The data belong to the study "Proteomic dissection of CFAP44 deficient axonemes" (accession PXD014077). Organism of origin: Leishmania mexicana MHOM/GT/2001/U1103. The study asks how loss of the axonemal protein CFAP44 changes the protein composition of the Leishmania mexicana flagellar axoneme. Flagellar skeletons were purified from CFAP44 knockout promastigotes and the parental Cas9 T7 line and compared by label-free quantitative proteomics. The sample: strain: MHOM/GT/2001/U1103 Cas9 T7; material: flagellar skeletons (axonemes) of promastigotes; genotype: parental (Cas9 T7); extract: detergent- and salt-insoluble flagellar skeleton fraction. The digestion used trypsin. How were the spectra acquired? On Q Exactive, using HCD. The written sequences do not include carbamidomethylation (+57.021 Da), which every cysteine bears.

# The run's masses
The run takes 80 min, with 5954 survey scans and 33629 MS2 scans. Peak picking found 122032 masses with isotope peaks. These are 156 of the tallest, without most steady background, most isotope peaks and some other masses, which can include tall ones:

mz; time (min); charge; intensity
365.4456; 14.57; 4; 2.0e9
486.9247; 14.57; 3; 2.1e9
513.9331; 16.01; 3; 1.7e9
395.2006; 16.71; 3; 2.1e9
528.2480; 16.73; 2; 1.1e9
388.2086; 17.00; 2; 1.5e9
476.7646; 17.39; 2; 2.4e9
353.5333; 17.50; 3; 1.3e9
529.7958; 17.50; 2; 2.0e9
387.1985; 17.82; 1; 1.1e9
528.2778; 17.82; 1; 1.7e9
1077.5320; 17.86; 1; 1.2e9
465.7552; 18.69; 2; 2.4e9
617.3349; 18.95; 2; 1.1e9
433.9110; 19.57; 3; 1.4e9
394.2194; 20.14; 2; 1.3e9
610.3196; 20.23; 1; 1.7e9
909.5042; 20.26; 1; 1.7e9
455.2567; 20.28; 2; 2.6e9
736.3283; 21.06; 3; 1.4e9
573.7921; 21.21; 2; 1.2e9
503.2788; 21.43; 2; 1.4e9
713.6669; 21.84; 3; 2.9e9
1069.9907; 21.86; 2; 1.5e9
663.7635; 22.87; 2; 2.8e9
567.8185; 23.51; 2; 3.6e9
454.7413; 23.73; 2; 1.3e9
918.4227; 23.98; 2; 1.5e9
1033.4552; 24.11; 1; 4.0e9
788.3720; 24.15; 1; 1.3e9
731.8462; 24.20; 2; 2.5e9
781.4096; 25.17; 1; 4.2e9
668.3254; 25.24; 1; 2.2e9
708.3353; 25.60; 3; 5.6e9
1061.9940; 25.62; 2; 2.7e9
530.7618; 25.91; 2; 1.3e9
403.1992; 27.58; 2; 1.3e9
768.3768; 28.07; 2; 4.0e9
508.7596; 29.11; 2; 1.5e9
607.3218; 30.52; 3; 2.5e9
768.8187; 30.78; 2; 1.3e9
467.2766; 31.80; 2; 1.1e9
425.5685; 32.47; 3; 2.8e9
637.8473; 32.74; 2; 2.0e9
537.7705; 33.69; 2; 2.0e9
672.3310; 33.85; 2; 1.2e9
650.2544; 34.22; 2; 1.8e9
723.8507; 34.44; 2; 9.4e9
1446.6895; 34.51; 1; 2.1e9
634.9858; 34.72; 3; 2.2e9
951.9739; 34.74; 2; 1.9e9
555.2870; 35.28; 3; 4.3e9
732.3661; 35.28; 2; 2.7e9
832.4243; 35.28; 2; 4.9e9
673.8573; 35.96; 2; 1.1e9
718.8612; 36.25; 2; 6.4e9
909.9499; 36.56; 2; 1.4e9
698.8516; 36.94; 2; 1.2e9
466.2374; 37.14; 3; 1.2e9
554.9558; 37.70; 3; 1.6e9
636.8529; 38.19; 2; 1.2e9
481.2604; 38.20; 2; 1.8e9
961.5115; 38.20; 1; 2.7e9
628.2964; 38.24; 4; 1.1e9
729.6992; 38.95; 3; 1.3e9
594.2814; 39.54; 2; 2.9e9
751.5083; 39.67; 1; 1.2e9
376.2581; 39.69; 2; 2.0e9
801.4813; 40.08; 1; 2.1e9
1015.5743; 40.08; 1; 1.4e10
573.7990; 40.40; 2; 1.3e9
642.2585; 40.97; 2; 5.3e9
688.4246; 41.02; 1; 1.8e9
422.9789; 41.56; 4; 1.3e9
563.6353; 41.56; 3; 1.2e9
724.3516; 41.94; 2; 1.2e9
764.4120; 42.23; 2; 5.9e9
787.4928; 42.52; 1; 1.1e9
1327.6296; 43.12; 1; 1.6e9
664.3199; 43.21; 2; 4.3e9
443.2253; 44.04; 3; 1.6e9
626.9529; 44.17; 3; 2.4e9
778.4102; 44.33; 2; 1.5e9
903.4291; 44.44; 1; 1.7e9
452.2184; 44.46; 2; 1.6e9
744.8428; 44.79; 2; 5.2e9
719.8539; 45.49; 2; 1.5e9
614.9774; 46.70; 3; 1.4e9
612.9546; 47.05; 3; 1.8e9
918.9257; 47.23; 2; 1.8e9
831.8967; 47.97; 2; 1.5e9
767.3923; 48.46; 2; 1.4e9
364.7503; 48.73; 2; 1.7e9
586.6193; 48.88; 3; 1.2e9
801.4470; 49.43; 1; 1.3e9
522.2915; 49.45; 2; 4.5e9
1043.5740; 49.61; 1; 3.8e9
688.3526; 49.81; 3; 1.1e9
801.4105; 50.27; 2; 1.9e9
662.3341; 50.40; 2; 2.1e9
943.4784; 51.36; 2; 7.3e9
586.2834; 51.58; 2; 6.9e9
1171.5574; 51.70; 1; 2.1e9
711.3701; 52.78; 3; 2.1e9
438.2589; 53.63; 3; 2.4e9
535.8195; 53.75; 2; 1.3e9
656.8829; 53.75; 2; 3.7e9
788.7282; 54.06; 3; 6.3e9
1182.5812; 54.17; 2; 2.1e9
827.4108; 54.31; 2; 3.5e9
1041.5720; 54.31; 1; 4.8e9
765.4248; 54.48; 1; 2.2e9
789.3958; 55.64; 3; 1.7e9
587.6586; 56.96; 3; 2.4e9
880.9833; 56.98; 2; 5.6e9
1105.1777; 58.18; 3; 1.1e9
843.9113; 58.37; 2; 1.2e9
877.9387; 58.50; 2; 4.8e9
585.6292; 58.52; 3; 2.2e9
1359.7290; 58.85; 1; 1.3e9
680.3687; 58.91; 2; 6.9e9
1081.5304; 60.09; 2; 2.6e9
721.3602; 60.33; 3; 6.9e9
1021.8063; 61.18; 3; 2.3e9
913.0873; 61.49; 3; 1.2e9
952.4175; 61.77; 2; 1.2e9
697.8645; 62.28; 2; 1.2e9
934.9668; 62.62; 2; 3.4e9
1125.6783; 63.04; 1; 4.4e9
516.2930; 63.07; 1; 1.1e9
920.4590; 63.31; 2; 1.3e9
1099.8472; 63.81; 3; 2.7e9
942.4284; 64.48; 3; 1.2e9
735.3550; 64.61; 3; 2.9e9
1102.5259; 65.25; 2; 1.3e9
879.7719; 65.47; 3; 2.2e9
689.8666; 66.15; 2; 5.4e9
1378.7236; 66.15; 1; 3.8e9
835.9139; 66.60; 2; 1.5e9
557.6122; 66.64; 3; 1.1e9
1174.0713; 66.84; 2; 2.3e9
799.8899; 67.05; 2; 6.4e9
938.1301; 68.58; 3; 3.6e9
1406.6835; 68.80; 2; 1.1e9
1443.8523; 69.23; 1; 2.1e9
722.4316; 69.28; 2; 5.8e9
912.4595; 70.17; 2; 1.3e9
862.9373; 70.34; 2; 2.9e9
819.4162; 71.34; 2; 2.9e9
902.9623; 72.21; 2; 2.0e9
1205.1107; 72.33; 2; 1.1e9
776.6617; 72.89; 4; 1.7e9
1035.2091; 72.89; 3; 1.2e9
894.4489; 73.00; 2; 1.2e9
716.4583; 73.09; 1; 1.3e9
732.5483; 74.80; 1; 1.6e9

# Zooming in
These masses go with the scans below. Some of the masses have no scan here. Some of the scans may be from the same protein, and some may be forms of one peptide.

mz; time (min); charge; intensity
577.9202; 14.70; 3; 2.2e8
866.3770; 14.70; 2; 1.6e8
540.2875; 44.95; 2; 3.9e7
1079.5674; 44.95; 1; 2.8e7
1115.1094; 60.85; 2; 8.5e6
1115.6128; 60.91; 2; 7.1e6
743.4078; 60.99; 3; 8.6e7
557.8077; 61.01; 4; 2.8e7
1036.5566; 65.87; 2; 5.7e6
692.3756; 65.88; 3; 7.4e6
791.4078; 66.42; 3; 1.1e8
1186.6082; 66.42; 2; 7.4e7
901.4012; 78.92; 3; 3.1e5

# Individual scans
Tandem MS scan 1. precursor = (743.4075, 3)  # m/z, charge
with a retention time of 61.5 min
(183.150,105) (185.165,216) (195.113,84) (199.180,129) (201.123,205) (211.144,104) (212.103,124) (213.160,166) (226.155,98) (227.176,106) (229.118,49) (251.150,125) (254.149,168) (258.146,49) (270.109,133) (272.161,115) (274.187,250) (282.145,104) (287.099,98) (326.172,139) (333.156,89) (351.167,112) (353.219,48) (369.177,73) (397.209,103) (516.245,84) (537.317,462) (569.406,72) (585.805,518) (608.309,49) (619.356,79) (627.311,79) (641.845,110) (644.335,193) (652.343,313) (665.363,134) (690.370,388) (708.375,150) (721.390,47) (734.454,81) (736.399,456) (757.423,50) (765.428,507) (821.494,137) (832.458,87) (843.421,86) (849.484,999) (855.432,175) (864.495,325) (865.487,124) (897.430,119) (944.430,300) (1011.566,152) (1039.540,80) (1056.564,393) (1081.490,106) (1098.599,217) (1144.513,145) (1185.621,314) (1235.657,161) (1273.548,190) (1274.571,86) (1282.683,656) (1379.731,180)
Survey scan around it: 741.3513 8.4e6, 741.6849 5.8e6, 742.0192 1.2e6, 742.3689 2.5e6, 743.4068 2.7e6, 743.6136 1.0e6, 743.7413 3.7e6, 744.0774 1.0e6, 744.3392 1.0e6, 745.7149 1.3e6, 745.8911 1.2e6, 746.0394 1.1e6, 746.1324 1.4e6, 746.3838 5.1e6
Interpreted peaks: 537.317 y4, 652.343 y5, 765.428 y6, 864.495 y7, 1011.566 y8, 1098.599 y9, 1185.621 y10, 1282.683 y11, 641.845 y11^2+, 1379.731 y12, 690.370 y12^2+, 226.155 b2, 665.363 b6, 736.399 b7, 849.484 b8, 832.458 b8-NH3, 821.494 a8, 183.150 internal-PL-CO, 185.165 internal-VL-CO, 195.113 internal-PP, 201.123 internal-LD-CO, 211.144 internal-PL, 212.103 internal-PN, 213.160 internal-VL, 229.118 internal-LD, 282.145 internal-PPS, 326.172 internal-PLD, 369.177 internal-PPSS, 397.209 internal-PLDA, 516.245 internal-PPSSF, 608.309 internal-PNPLDA
Peptide candidates: {"KPNPLDALPPSSFVLDAYKR": "high"}
Protein: Elongation factor-1 gamma (LMXM_09_0970, E9AMU9)

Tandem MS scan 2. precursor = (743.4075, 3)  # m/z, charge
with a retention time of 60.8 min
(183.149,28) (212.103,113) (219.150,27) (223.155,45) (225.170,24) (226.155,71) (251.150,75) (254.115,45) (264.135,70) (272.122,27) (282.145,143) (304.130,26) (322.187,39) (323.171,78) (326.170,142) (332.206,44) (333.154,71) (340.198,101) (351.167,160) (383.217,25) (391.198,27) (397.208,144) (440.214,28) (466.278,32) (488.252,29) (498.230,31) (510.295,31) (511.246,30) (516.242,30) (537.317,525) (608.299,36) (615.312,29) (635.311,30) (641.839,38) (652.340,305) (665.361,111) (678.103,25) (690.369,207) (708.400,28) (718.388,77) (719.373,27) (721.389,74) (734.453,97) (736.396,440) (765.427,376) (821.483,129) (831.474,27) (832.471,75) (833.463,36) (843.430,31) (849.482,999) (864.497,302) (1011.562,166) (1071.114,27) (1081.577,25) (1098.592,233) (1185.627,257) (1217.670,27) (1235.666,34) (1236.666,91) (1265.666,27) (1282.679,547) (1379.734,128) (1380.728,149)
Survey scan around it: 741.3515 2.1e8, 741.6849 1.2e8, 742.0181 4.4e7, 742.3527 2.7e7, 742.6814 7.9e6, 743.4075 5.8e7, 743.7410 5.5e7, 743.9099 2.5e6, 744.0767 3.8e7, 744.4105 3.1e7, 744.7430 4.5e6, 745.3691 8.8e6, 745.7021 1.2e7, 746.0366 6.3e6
Same precursor as scan 1. Recurring here: scan 1's y7, y8, y9, y10, y11, y11^2+, y12 and y12^2+.
Interpreted peaks: 466.278 y3, 537.317 y4, 652.340 y5, 765.427 y6, 383.217 y6^2+, 864.497 y7, 1011.562 y8, 1098.592 y9, 1185.627 y10, 1282.679 y11, 641.839 y11^2+, 1379.734 y12, 690.369 y12^2+, 226.155 b2, 340.198 b3, 665.361 b6, 736.396 b7, 849.482 b8, 635.311 y5-NH3, 1081.577 y9-NH3, 1265.666 y11-NH3, 322.187 b3-H2O, 323.171 b3-NH3, 718.388 b7-H2O, 719.373 b7-NH3, 831.474 b8-H2O, 708.400 a7, 821.483 a8, 212.103 internal-PN, 264.135 internal-PPS-H2O, 282.145 internal-PPS, 326.170 internal-PLD, 397.208 internal-PLDA, 440.214 internal-NPLD, 510.295 internal-PLDAL, 516.242 internal-PPSSF, 615.312 internal-PPSSFV, 1380.728 y12 isotope
Peptide candidates: {"KPNPLDALPPSSFVLDAYKR": "high"}
Protein: Elongation factor-1 gamma (LMXM_09_0970, E9AMU9)

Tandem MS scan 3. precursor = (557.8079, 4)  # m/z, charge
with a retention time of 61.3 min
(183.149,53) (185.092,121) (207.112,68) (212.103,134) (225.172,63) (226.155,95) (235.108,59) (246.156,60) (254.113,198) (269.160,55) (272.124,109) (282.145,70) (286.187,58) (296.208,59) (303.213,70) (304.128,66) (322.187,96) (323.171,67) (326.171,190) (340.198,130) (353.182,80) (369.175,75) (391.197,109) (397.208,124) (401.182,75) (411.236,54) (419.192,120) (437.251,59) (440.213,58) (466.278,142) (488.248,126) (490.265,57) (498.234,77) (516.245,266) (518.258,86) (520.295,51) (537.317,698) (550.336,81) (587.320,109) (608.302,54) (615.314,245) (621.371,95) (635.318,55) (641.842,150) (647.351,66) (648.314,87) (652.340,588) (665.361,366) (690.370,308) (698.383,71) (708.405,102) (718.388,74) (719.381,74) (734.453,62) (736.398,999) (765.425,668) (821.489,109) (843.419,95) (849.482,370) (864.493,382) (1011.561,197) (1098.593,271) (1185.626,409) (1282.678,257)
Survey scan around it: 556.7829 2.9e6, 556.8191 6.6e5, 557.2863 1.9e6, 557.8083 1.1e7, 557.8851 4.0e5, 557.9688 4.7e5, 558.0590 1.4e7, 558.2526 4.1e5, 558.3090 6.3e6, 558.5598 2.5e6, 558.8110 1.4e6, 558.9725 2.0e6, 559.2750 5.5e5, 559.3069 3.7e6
Same neutral mass as scan 1, in a different charge state and at about the same time. The peaks in common include scan 1's y6, y7, y8, y9, y10, y11, y11^2+ and y12^2+.
Interpreted peaks: 303.213 y2, 466.278 y3, 537.317 y4, 269.160 y4^2+, 652.340 y5, 765.425 y6, 864.493 y7, 1011.561 y8, 1098.593 y9, 1185.626 y10, 1282.678 y11, 641.842 y11^2+, 690.370 y12^2+, 226.155 b2, 340.198 b3, 437.251 b4, 550.336 b5, 665.361 b6, 736.398 b7, 849.482 b8, 286.187 y2-NH3, 635.318 y5-NH3, 322.187 b3-H2O, 323.171 b3-NH3, 647.351 b6-H2O, 718.388 b7-H2O, 708.405 a7, 821.489 a8, 185.092 internal-PS, 207.112 internal-SF-CO, 212.103 internal-PN, 235.108 internal-SF, 254.113 internal-PSS-H2O, 272.124 internal-PSS, 282.145 internal-PPS, 326.171 internal-PLD, 369.175 internal-PPSS, 397.208 internal-PLDA, 419.192 internal-PSSF, 440.213 internal-NPLD, 516.245 internal-PPSSF, 518.258 internal-PSSFV, 608.302 internal-PNPLDA, 615.314 internal-PPSSFV
Peptide candidates: {"KPNPLDALPPSSFVLDAYKR": "high"}
Protein: Elongation factor-1 gamma (LMXM_09_0970, E9AMU9)

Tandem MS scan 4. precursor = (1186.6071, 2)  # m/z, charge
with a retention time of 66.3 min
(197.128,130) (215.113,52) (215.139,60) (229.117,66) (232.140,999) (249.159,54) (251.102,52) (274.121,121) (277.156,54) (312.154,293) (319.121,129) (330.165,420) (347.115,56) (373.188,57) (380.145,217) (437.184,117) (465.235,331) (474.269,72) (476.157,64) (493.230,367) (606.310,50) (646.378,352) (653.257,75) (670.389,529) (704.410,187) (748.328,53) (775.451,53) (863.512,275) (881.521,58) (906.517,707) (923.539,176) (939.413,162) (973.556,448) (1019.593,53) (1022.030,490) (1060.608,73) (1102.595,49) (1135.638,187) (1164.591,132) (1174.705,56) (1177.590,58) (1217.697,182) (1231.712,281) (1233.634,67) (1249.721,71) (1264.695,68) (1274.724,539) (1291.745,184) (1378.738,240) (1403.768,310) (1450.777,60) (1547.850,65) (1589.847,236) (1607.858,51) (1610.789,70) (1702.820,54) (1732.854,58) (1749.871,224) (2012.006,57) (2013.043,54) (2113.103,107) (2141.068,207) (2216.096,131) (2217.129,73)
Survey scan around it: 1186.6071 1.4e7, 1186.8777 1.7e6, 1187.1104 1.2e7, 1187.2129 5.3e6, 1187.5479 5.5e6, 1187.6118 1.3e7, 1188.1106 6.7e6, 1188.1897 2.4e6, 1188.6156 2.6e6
Interpreted peaks: 232.140 y2, 474.269 y4, 670.389 y6, 923.539 y8, 1291.745 y12, 646.378 y12^2+, 1022.030 y17^2+, 215.139 b2, 330.165 b3, 493.230 b4, 606.310 b5, 1702.820 b14, 2012.006 b17, 2141.068 b18, 215.113 y2-NH3, 906.517 y8-NH3, 1019.593 y9-NH3, 1217.697 y11-NH3, 1274.724 y12-NH3, 1403.768 y13-NH3, 1589.847 y14-NH3, 1749.871 y15-NH3, 197.128 b2-H2O, 312.154 b3-H2O, 748.328 b6-H2O, 465.235 a4, 1177.590 prec-H2O^2+, 249.159 internal-YL-CO, 274.121 internal-LC, 277.156 internal-YL, 319.121 internal-CW-CO, 347.115 internal-CW, 380.145 internal-TDY, 437.184 internal-YLC, 476.157 internal-CWE
Peptide candidates: {"ITDYLCWEGPTIPRPVLEGR": "high"}
Protein: Elongation factor-1 gamma (LMXM_09_0970, E9AMU9)

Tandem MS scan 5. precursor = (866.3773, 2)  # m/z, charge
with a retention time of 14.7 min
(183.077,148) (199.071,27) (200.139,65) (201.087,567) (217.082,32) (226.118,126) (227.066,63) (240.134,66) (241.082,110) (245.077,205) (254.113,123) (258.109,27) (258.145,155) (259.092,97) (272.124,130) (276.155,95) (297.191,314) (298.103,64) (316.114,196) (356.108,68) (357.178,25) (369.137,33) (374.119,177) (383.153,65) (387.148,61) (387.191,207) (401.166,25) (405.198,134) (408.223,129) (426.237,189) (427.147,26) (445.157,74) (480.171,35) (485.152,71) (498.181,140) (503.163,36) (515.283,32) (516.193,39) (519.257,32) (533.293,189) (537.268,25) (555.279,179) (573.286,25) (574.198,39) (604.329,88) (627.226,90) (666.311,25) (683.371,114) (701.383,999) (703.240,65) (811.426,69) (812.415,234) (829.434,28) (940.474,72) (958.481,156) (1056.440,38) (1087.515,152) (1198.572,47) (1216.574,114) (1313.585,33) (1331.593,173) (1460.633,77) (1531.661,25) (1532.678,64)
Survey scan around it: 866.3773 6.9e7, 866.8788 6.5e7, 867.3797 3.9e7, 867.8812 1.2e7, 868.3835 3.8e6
Interpreted peaks: 276.155 y2, 405.198 y3, 533.293 y4, 604.329 y5, 701.383 y6, 829.434 y7, 958.481 y8, 1087.515 y9, 1216.574 y10, 1331.593 y11, 1460.633 y12, 1531.661 y13, 201.087 b2, 272.124 b3, 401.166 b4, 516.193 b5, 258.145 y2-H2O, 387.191 y3-H2O, 515.283 y4-H2O, 683.371 y6-H2O, 811.426 y7-H2O, 812.415 y7-NH3, 940.474 y8-H2O, 1313.585 y11-H2O, 183.077 b2-H2O, 254.113 b3-H2O, 383.153 b4-H2O, 498.181 b5-H2O, 627.226 b6-H2O, 200.139 internal-AK, 217.082 internal-ED-CO, 226.118 internal-QP, 227.066 internal-ED-H2O, 241.082 internal-EE-H2O, 245.077 internal-ED, 258.109 internal-EQ, 259.092 internal-EE, 297.191 internal-PAK, 298.103 internal-AED-H2O, 316.114 internal-AED, 356.108 internal-EDE-H2O, 369.137 internal-EEQ-H2O, 374.119 internal-EDE, 387.148 internal-EEQ, 426.237 internal-PAKE, 445.157 internal-AEDE, 503.163 internal-EDEE, 555.279 internal-PAKEE
Peptide candidates: {"EAAEDEEEQPAKEEK": "fairly high"}
Protein: Elongation factor-1 gamma (LMXM_09_0970, E9AMU9)

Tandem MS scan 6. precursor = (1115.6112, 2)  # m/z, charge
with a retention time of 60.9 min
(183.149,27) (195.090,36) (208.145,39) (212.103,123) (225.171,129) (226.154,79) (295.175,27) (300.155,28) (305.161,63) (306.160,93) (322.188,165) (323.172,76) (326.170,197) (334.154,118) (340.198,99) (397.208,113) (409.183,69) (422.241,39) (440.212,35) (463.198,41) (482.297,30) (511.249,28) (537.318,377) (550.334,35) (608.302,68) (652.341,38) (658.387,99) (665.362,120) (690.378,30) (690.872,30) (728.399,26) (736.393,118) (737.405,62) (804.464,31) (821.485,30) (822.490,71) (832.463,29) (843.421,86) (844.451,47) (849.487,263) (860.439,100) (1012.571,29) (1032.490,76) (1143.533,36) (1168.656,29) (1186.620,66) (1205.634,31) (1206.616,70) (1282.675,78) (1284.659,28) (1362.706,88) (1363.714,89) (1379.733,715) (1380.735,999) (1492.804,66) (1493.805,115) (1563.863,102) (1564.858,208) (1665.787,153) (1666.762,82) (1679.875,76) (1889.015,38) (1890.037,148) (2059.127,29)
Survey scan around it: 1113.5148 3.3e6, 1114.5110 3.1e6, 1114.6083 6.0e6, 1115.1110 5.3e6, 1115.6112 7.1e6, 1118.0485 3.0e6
Interpreted peaks: 537.318 y4, 652.341 y5, 1282.675 y11, 1379.733 y12, 690.378 y12^2+, 1492.804 y13, 1563.863 y14, 1889.015 y17, 226.154 b2, 340.198 b3, 550.334 b5, 665.362 b6, 736.393 b7, 849.487 b8, 1362.706 y12-NH3, 208.145 b2-H2O, 322.188 b3-H2O, 323.172 b3-NH3, 832.463 b8-NH3, 821.485 a8, 300.155 internal-LDA, 326.170 internal-PLD, 397.208 internal-PLDA, 422.241 internal-PNPL, 440.212 internal-NPLD, 608.302 internal-PNPLDA, 822.490 a8 isotope, 1363.714 y12-NH3 isotope, 1380.735 y12 isotope, 1493.805 y13 isotope, 1564.858 y14 isotope
Peptide candidates: {"KPNPLDALPPSSFVLDAYKR selected as M+2": "fairly high"}
Protein: Elongation factor-1 gamma (LMXM_09_0970, E9AMU9)

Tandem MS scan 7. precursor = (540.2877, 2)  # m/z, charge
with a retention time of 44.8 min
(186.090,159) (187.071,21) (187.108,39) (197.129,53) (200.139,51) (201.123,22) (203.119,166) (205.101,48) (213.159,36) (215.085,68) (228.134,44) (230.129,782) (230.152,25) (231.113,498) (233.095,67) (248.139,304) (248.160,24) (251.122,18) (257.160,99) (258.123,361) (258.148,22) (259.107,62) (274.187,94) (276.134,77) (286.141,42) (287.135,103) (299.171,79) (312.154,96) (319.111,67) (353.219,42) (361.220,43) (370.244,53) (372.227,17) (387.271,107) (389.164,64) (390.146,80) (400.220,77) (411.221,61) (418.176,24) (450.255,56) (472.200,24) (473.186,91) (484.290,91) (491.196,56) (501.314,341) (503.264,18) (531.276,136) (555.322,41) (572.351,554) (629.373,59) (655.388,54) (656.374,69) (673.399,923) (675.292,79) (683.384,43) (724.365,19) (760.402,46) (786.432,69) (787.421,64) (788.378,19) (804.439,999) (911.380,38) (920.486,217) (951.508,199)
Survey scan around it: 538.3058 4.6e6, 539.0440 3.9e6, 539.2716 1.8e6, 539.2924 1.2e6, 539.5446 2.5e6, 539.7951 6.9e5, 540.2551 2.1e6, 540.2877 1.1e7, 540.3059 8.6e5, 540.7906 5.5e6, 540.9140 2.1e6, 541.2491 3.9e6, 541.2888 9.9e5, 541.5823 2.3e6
Interpreted peaks: 274.187 y2, 387.271 y3, 501.314 y4, 572.351 y5, 673.399 y6, 804.439 y7, 951.508 y8, 276.134 b2, 257.160 y2-NH3, 370.244 y3-NH3, 484.290 y4-NH3, 555.322 y5-NH3, 655.388 y6-H2O, 656.374 y6-NH3, 786.432 y7-H2O, 258.123 b2-H2O, 259.107 b2-NH3, 389.164 b3-H2O, 390.146 b3-NH3, 491.196 b4-NH3, 675.292 b6-H2O, 788.378 b7-H2O, 248.139 a2, 531.276 prec-H2O^2+, 200.139 internal-NL-CO, 205.101 internal-MT-CO, 213.159 internal-LV, 215.085 internal-MT-H2O, 228.134 internal-NL, 233.095 internal-MT, 287.135 internal-TAN, 299.171 internal-ANL, 400.220 internal-TANL, 418.176 internal-MTAN
Peptide candidates: {"QFMTANLVR": "high"}
Protein: Elongation factor-1 gamma (LMXM_09_0970, E9AMU9)

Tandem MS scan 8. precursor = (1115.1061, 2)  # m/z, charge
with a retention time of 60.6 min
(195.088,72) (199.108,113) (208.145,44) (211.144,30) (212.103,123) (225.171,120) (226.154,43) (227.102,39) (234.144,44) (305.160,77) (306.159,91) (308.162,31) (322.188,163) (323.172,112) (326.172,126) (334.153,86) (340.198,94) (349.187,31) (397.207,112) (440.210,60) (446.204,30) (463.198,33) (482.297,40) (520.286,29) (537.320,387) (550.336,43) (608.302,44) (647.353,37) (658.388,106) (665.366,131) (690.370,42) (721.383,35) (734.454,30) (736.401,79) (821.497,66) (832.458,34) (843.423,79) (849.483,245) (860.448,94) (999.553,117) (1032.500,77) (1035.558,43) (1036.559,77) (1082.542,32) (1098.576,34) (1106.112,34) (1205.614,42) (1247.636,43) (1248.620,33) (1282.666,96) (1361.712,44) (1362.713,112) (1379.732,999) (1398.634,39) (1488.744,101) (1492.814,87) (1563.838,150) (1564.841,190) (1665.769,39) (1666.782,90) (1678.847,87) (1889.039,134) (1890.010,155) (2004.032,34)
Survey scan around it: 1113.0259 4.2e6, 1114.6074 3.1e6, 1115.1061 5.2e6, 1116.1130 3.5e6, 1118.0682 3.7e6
Interpreted peaks: 537.320 y4, 1098.576 y9, 1282.666 y11, 1379.732 y12, 690.370 y12^2+, 1492.814 y13, 1563.838 y14, 1889.039 y17, 226.154 b2, 340.198 b3, 550.336 b5, 665.366 b6, 736.401 b7, 849.483 b8, 520.286 y4-NH3, 1361.712 y12-H2O, 1362.713 y12-NH3, 208.145 b2-H2O, 322.188 b3-H2O, 323.172 b3-NH3, 647.353 b6-H2O, 832.458 b8-NH3, 1106.112 prec-NH3^2+, 211.144 internal-PL, 212.103 internal-PN, 326.172 internal-PLD, 397.207 internal-PLDA, 608.302 internal-PNPLDA, 1564.841 y14 isotope
Peptide candidates: {"KPNPLDALPPSSFVLDAYKR selected as M+1": "fairly high"}
Protein: Elongation factor-1 gamma (LMXM_09_0970, E9AMU9)

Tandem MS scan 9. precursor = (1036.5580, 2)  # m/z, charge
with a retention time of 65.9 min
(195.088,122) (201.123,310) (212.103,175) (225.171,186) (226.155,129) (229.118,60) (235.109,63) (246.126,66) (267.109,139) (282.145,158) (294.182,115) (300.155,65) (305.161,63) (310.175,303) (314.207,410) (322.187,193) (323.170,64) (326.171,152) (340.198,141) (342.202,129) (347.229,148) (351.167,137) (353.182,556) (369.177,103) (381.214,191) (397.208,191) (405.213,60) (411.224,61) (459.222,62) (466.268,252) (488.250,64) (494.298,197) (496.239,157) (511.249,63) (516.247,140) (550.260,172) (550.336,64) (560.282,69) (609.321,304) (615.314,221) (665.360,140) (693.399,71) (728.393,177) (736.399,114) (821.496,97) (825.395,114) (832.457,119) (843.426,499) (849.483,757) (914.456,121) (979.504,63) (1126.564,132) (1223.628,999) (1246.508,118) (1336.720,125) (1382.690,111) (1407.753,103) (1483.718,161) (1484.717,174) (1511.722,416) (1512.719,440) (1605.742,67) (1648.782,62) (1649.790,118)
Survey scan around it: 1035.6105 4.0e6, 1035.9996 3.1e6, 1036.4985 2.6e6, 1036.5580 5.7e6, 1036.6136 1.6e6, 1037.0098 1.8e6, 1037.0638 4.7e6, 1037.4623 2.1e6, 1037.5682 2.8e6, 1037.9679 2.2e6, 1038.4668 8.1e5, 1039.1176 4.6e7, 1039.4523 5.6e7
Compared with scan 1, this peptide measures about 156.10 Da lighter. The peaks in common include that scan's b2, b6, b7 and b8. Shifted by that mass: that scan's y4 to 381.214 (y3 here), y5 to 496.239 (y4 here), y6 to 609.321 (y5 here), y12 to 1223.628 (y11 here).
Interpreted peaks: 310.175 y2, 381.214 y3, 496.239 y4, 609.321 y5, 1223.628 y11, 1336.720 y12, 1407.753 y13, 226.155 b2, 340.198 b3, 550.336 b5, 665.360 b6, 736.399 b7, 849.483 b8, 322.187 b3-H2O, 323.170 b3-NH3, 832.457 b8-NH3, 282.145 internal-PPS, 300.155 internal-LDA, 326.171 internal-PLD, 369.177 internal-PPSS, 397.208 internal-PLDA, 516.247 internal-PPSSF, 615.314 internal-PPSSFV
Peptide candidates: {"KPNPLDALPPSSFVLDAYK": "high"}
Protein: Elongation factor-1 gamma (LMXM_09_0970, E9AMU9)

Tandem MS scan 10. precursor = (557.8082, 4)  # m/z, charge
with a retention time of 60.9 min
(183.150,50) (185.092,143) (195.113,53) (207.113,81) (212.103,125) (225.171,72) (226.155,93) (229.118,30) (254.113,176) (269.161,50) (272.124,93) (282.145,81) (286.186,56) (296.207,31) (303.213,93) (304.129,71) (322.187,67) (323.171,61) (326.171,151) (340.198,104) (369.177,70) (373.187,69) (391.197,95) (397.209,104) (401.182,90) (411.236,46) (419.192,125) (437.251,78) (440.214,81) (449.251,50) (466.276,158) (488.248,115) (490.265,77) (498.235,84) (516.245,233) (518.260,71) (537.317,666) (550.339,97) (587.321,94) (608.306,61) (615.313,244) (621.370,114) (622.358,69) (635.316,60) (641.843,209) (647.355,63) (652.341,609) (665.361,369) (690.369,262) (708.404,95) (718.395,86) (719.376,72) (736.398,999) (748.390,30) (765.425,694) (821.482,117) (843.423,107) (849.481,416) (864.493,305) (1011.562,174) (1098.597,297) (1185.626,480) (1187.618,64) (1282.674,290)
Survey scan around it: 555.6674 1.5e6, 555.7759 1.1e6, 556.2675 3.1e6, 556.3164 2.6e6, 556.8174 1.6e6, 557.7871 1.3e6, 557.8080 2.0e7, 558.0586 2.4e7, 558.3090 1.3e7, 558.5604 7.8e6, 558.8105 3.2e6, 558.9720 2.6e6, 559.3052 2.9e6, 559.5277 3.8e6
Same precursor as scan 3 and at about the same time. Shared peaks include scan 3's y6, y7, y8, y9, y10, y11, y11^2+ and y12^2+.
Interpreted peaks: 303.213 y2, 466.276 y3, 537.317 y4, 269.161 y4^2+, 652.341 y5, 765.425 y6, 864.493 y7, 1011.562 y8, 1098.597 y9, 1185.626 y10, 1282.674 y11, 641.843 y11^2+, 690.369 y12^2+, 226.155 b2, 340.198 b3, 437.251 b4, 550.339 b5, 665.361 b6, 736.398 b7, 849.481 b8, 286.186 y2-NH3, 449.251 y3-NH3, 635.316 y5-NH3, 322.187 b3-H2O, 323.171 b3-NH3, 647.355 b6-H2O, 718.395 b7-H2O, 719.376 b7-NH3, 708.404 a7, 821.482 a8, 185.092 internal-PS, 195.113 internal-PP, 212.103 internal-PN, 229.118 internal-LD, 254.113 internal-PSS-H2O, 272.124 internal-PSS, 282.145 internal-PPS, 326.171 internal-PLD, 369.177 internal-PPSS, 397.209 internal-PLDA, 419.192 internal-PSSF, 440.214 internal-NPLD, 516.245 internal-PPSSF, 518.260 internal-PSSFV, 608.306 internal-PNPLDA, 615.313 internal-PPSSFV
Peptide candidates: {"KPNPLDALPPSSFVLDAYKR": "high"}
Protein: Elongation factor-1 gamma (LMXM_09_0970, E9AMU9)

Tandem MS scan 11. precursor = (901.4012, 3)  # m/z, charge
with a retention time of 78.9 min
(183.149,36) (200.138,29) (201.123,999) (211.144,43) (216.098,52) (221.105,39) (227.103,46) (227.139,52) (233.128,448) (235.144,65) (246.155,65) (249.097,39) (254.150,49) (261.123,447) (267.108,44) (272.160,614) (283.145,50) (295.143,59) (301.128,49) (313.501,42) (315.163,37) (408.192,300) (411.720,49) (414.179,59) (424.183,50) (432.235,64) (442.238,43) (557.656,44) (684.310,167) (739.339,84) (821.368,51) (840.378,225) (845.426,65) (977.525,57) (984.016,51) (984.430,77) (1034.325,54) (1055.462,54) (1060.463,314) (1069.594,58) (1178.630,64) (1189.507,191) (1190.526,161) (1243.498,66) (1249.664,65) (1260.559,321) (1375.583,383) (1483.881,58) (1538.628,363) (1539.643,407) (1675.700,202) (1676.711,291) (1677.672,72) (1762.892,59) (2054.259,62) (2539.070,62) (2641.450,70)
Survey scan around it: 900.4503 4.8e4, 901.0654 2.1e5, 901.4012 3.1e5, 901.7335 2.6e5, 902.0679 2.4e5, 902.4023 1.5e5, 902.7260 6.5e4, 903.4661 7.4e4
Interpreted peaks: 246.155 y2, 432.235 y3, 739.339 y5, 840.378 y6, 1060.463 y8, 1189.507 y9, 1260.559 y10, 1375.583 y11, 1538.628 y12, 1675.700 y13, 201.123 b2, 272.160 b3, 821.368 b14^2+, 1243.498 y10-NH3, 254.150 b3-H2O, 233.128 internal-PY-CO, 249.097 internal-EH-H2O, 261.123 internal-PY, 267.108 internal-EH, 295.143 internal-FF, 301.128 internal-HY, 408.192 internal-PYF, 414.179 internal-FEH, 424.183 internal-FFE, 1539.643 y12 isotope, 1676.711 y13 isotope
Peptide candidates: {"TVAAPYFFEHYDAEGYTCFWAR selected as M+1": "high"}
Protein: Elongation factor-1 gamma (LMXM_09_0970, E9AMU9)

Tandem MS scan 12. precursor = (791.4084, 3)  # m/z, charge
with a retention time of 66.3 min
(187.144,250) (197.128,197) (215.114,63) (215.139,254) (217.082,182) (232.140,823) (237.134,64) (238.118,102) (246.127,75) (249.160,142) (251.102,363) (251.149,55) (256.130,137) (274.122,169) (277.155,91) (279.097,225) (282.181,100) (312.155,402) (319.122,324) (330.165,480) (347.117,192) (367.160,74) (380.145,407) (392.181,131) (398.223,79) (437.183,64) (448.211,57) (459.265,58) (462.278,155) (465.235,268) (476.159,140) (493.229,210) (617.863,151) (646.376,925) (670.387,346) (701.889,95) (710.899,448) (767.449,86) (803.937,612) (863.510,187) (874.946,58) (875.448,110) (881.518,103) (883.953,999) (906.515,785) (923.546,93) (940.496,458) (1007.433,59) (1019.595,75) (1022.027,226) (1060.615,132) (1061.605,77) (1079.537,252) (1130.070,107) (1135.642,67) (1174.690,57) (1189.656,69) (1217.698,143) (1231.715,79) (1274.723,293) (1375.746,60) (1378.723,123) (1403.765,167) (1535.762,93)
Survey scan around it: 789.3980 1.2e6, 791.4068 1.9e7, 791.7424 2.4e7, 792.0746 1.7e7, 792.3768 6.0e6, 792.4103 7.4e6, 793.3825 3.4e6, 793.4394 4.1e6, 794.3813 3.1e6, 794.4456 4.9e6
Same neutral mass as scan 4, in a different charge state and at about the same time. The peaks in common include scan 4's b2, b3, b4, y2, y6, y8, y12^2+ and y17^2+.
Interpreted peaks: 232.140 y2, 670.387 y6, 923.546 y8, 462.278 y8^2+, 617.863 y11^2+, 646.376 y12^2+, 710.899 y13^2+, 803.937 y14^2+, 883.953 y15^2+, 940.496 y16^2+, 1022.027 y17^2+, 1079.537 y18^2+, 1130.070 y19^2+, 215.139 b2, 330.165 b3, 493.229 b4, 215.114 y2-NH3, 906.515 y8-NH3, 1019.595 y9-NH3, 1217.698 y11-NH3, 1274.723 y12-NH3, 1403.765 y13-NH3, 701.889 y13-H2O^2+, 874.946 y15-H2O^2+, 197.128 b2-H2O, 312.155 b3-H2O, 187.144 a2, 465.235 a4, 217.082 internal-TD, 238.118 internal-GPT-H2O, 246.127 internal-LC-CO, 249.160 internal-YL-CO, 251.102 internal-DY-CO, 256.130 internal-GPT, 274.122 internal-LC, 277.155 internal-YL, 279.097 internal-DY, 319.122 internal-CW-CO, 347.117 internal-CW, 380.145 internal-TDY, 392.181 internal-DYL, 437.183 internal-YLC, 476.159 internal-CWE, 875.448 y15-H2O^2+ isotope
Peptide candidates: {"ITDYLCWEGPTIPRPVLEGR": "high"}
Protein: Elongation factor-1 gamma (LMXM_09_0970, E9AMU9)

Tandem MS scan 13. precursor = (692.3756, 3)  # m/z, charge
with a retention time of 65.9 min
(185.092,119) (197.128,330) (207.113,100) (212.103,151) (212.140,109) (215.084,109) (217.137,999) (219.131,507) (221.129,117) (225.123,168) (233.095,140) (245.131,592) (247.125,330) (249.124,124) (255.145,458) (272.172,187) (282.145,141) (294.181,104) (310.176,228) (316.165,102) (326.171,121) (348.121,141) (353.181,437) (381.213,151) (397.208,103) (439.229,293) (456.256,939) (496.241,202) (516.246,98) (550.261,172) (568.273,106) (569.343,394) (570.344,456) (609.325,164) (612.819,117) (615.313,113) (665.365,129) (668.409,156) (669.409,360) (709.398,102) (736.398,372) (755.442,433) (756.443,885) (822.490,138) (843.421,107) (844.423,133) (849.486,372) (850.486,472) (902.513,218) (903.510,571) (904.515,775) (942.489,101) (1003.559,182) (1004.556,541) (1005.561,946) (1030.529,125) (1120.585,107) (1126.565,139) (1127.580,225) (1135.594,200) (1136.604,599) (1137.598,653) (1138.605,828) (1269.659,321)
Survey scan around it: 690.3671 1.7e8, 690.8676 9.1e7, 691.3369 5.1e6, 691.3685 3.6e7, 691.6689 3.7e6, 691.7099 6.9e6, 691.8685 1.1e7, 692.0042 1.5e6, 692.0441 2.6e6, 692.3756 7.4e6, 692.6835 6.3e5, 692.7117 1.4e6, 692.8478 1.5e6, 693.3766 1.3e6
Interpreted peaks: 310.176 y2, 381.213 y3, 496.241 y4, 609.325 y5, 942.489 y8, 1126.565 y10, 219.131 b4^2+, 665.365 b6, 736.398 b7, 849.486 b8, 850.486 b8 isotope
Peptide candidates: {"KPNPLDALPPSSFVLDAYK selected as M+3": "fairly high"}
Protein: Elongation factor-1 gamma (LMXM_09_0970, E9AMU9)

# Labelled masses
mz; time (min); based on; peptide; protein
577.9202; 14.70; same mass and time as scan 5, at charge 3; EAAEDEEEQPAKEEK; Elongation factor-1 gamma (E9AMU9)
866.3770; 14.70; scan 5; EAAEDEEEQPAKEEK; Elongation factor-1 gamma (E9AMU9)
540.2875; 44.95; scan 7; QFMTANLVR; Elongation factor-1 gamma (E9AMU9)
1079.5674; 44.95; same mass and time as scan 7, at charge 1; QFMTANLVR; Elongation factor-1 gamma (E9AMU9)
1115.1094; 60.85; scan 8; KPNPLDALPPSSFVLDAYKR selected as M+1; Elongation factor-1 gamma (E9AMU9)
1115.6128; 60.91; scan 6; KPNPLDALPPSSFVLDAYKR selected as M+2; Elongation factor-1 gamma (E9AMU9)
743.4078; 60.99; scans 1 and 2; KPNPLDALPPSSFVLDAYKR; Elongation factor-1 gamma (E9AMU9)
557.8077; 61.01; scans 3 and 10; KPNPLDALPPSSFVLDAYKR; Elongation factor-1 gamma (E9AMU9)
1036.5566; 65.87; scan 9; KPNPLDALPPSSFVLDAYK; Elongation factor-1 gamma (E9AMU9)
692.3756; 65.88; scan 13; KPNPLDALPPSSFVLDAYK selected as M+3; Elongation factor-1 gamma (E9AMU9)
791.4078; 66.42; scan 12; ITDYLCWEGPTIPRPVLEGR; Elongation factor-1 gamma (E9AMU9)
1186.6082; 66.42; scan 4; ITDYLCWEGPTIPRPVLEGR; Elongation factor-1 gamma (E9AMU9)
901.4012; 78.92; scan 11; TVAAPYFFEHYDAEGYTCFWAR selected as M+1; Elongation factor-1 gamma (E9AMU9)

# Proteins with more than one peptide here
- Scans 1, 2, 3, 4, 5, 6, 7, 8, 9, 10, 11, 12 and 13: 6 peptides of Elongation factor-1 gamma (LMXM_09_0970, E9AMU9). These scans cover residues 233-267, 276-297, 307-315 and 382-401 of its 404 residues.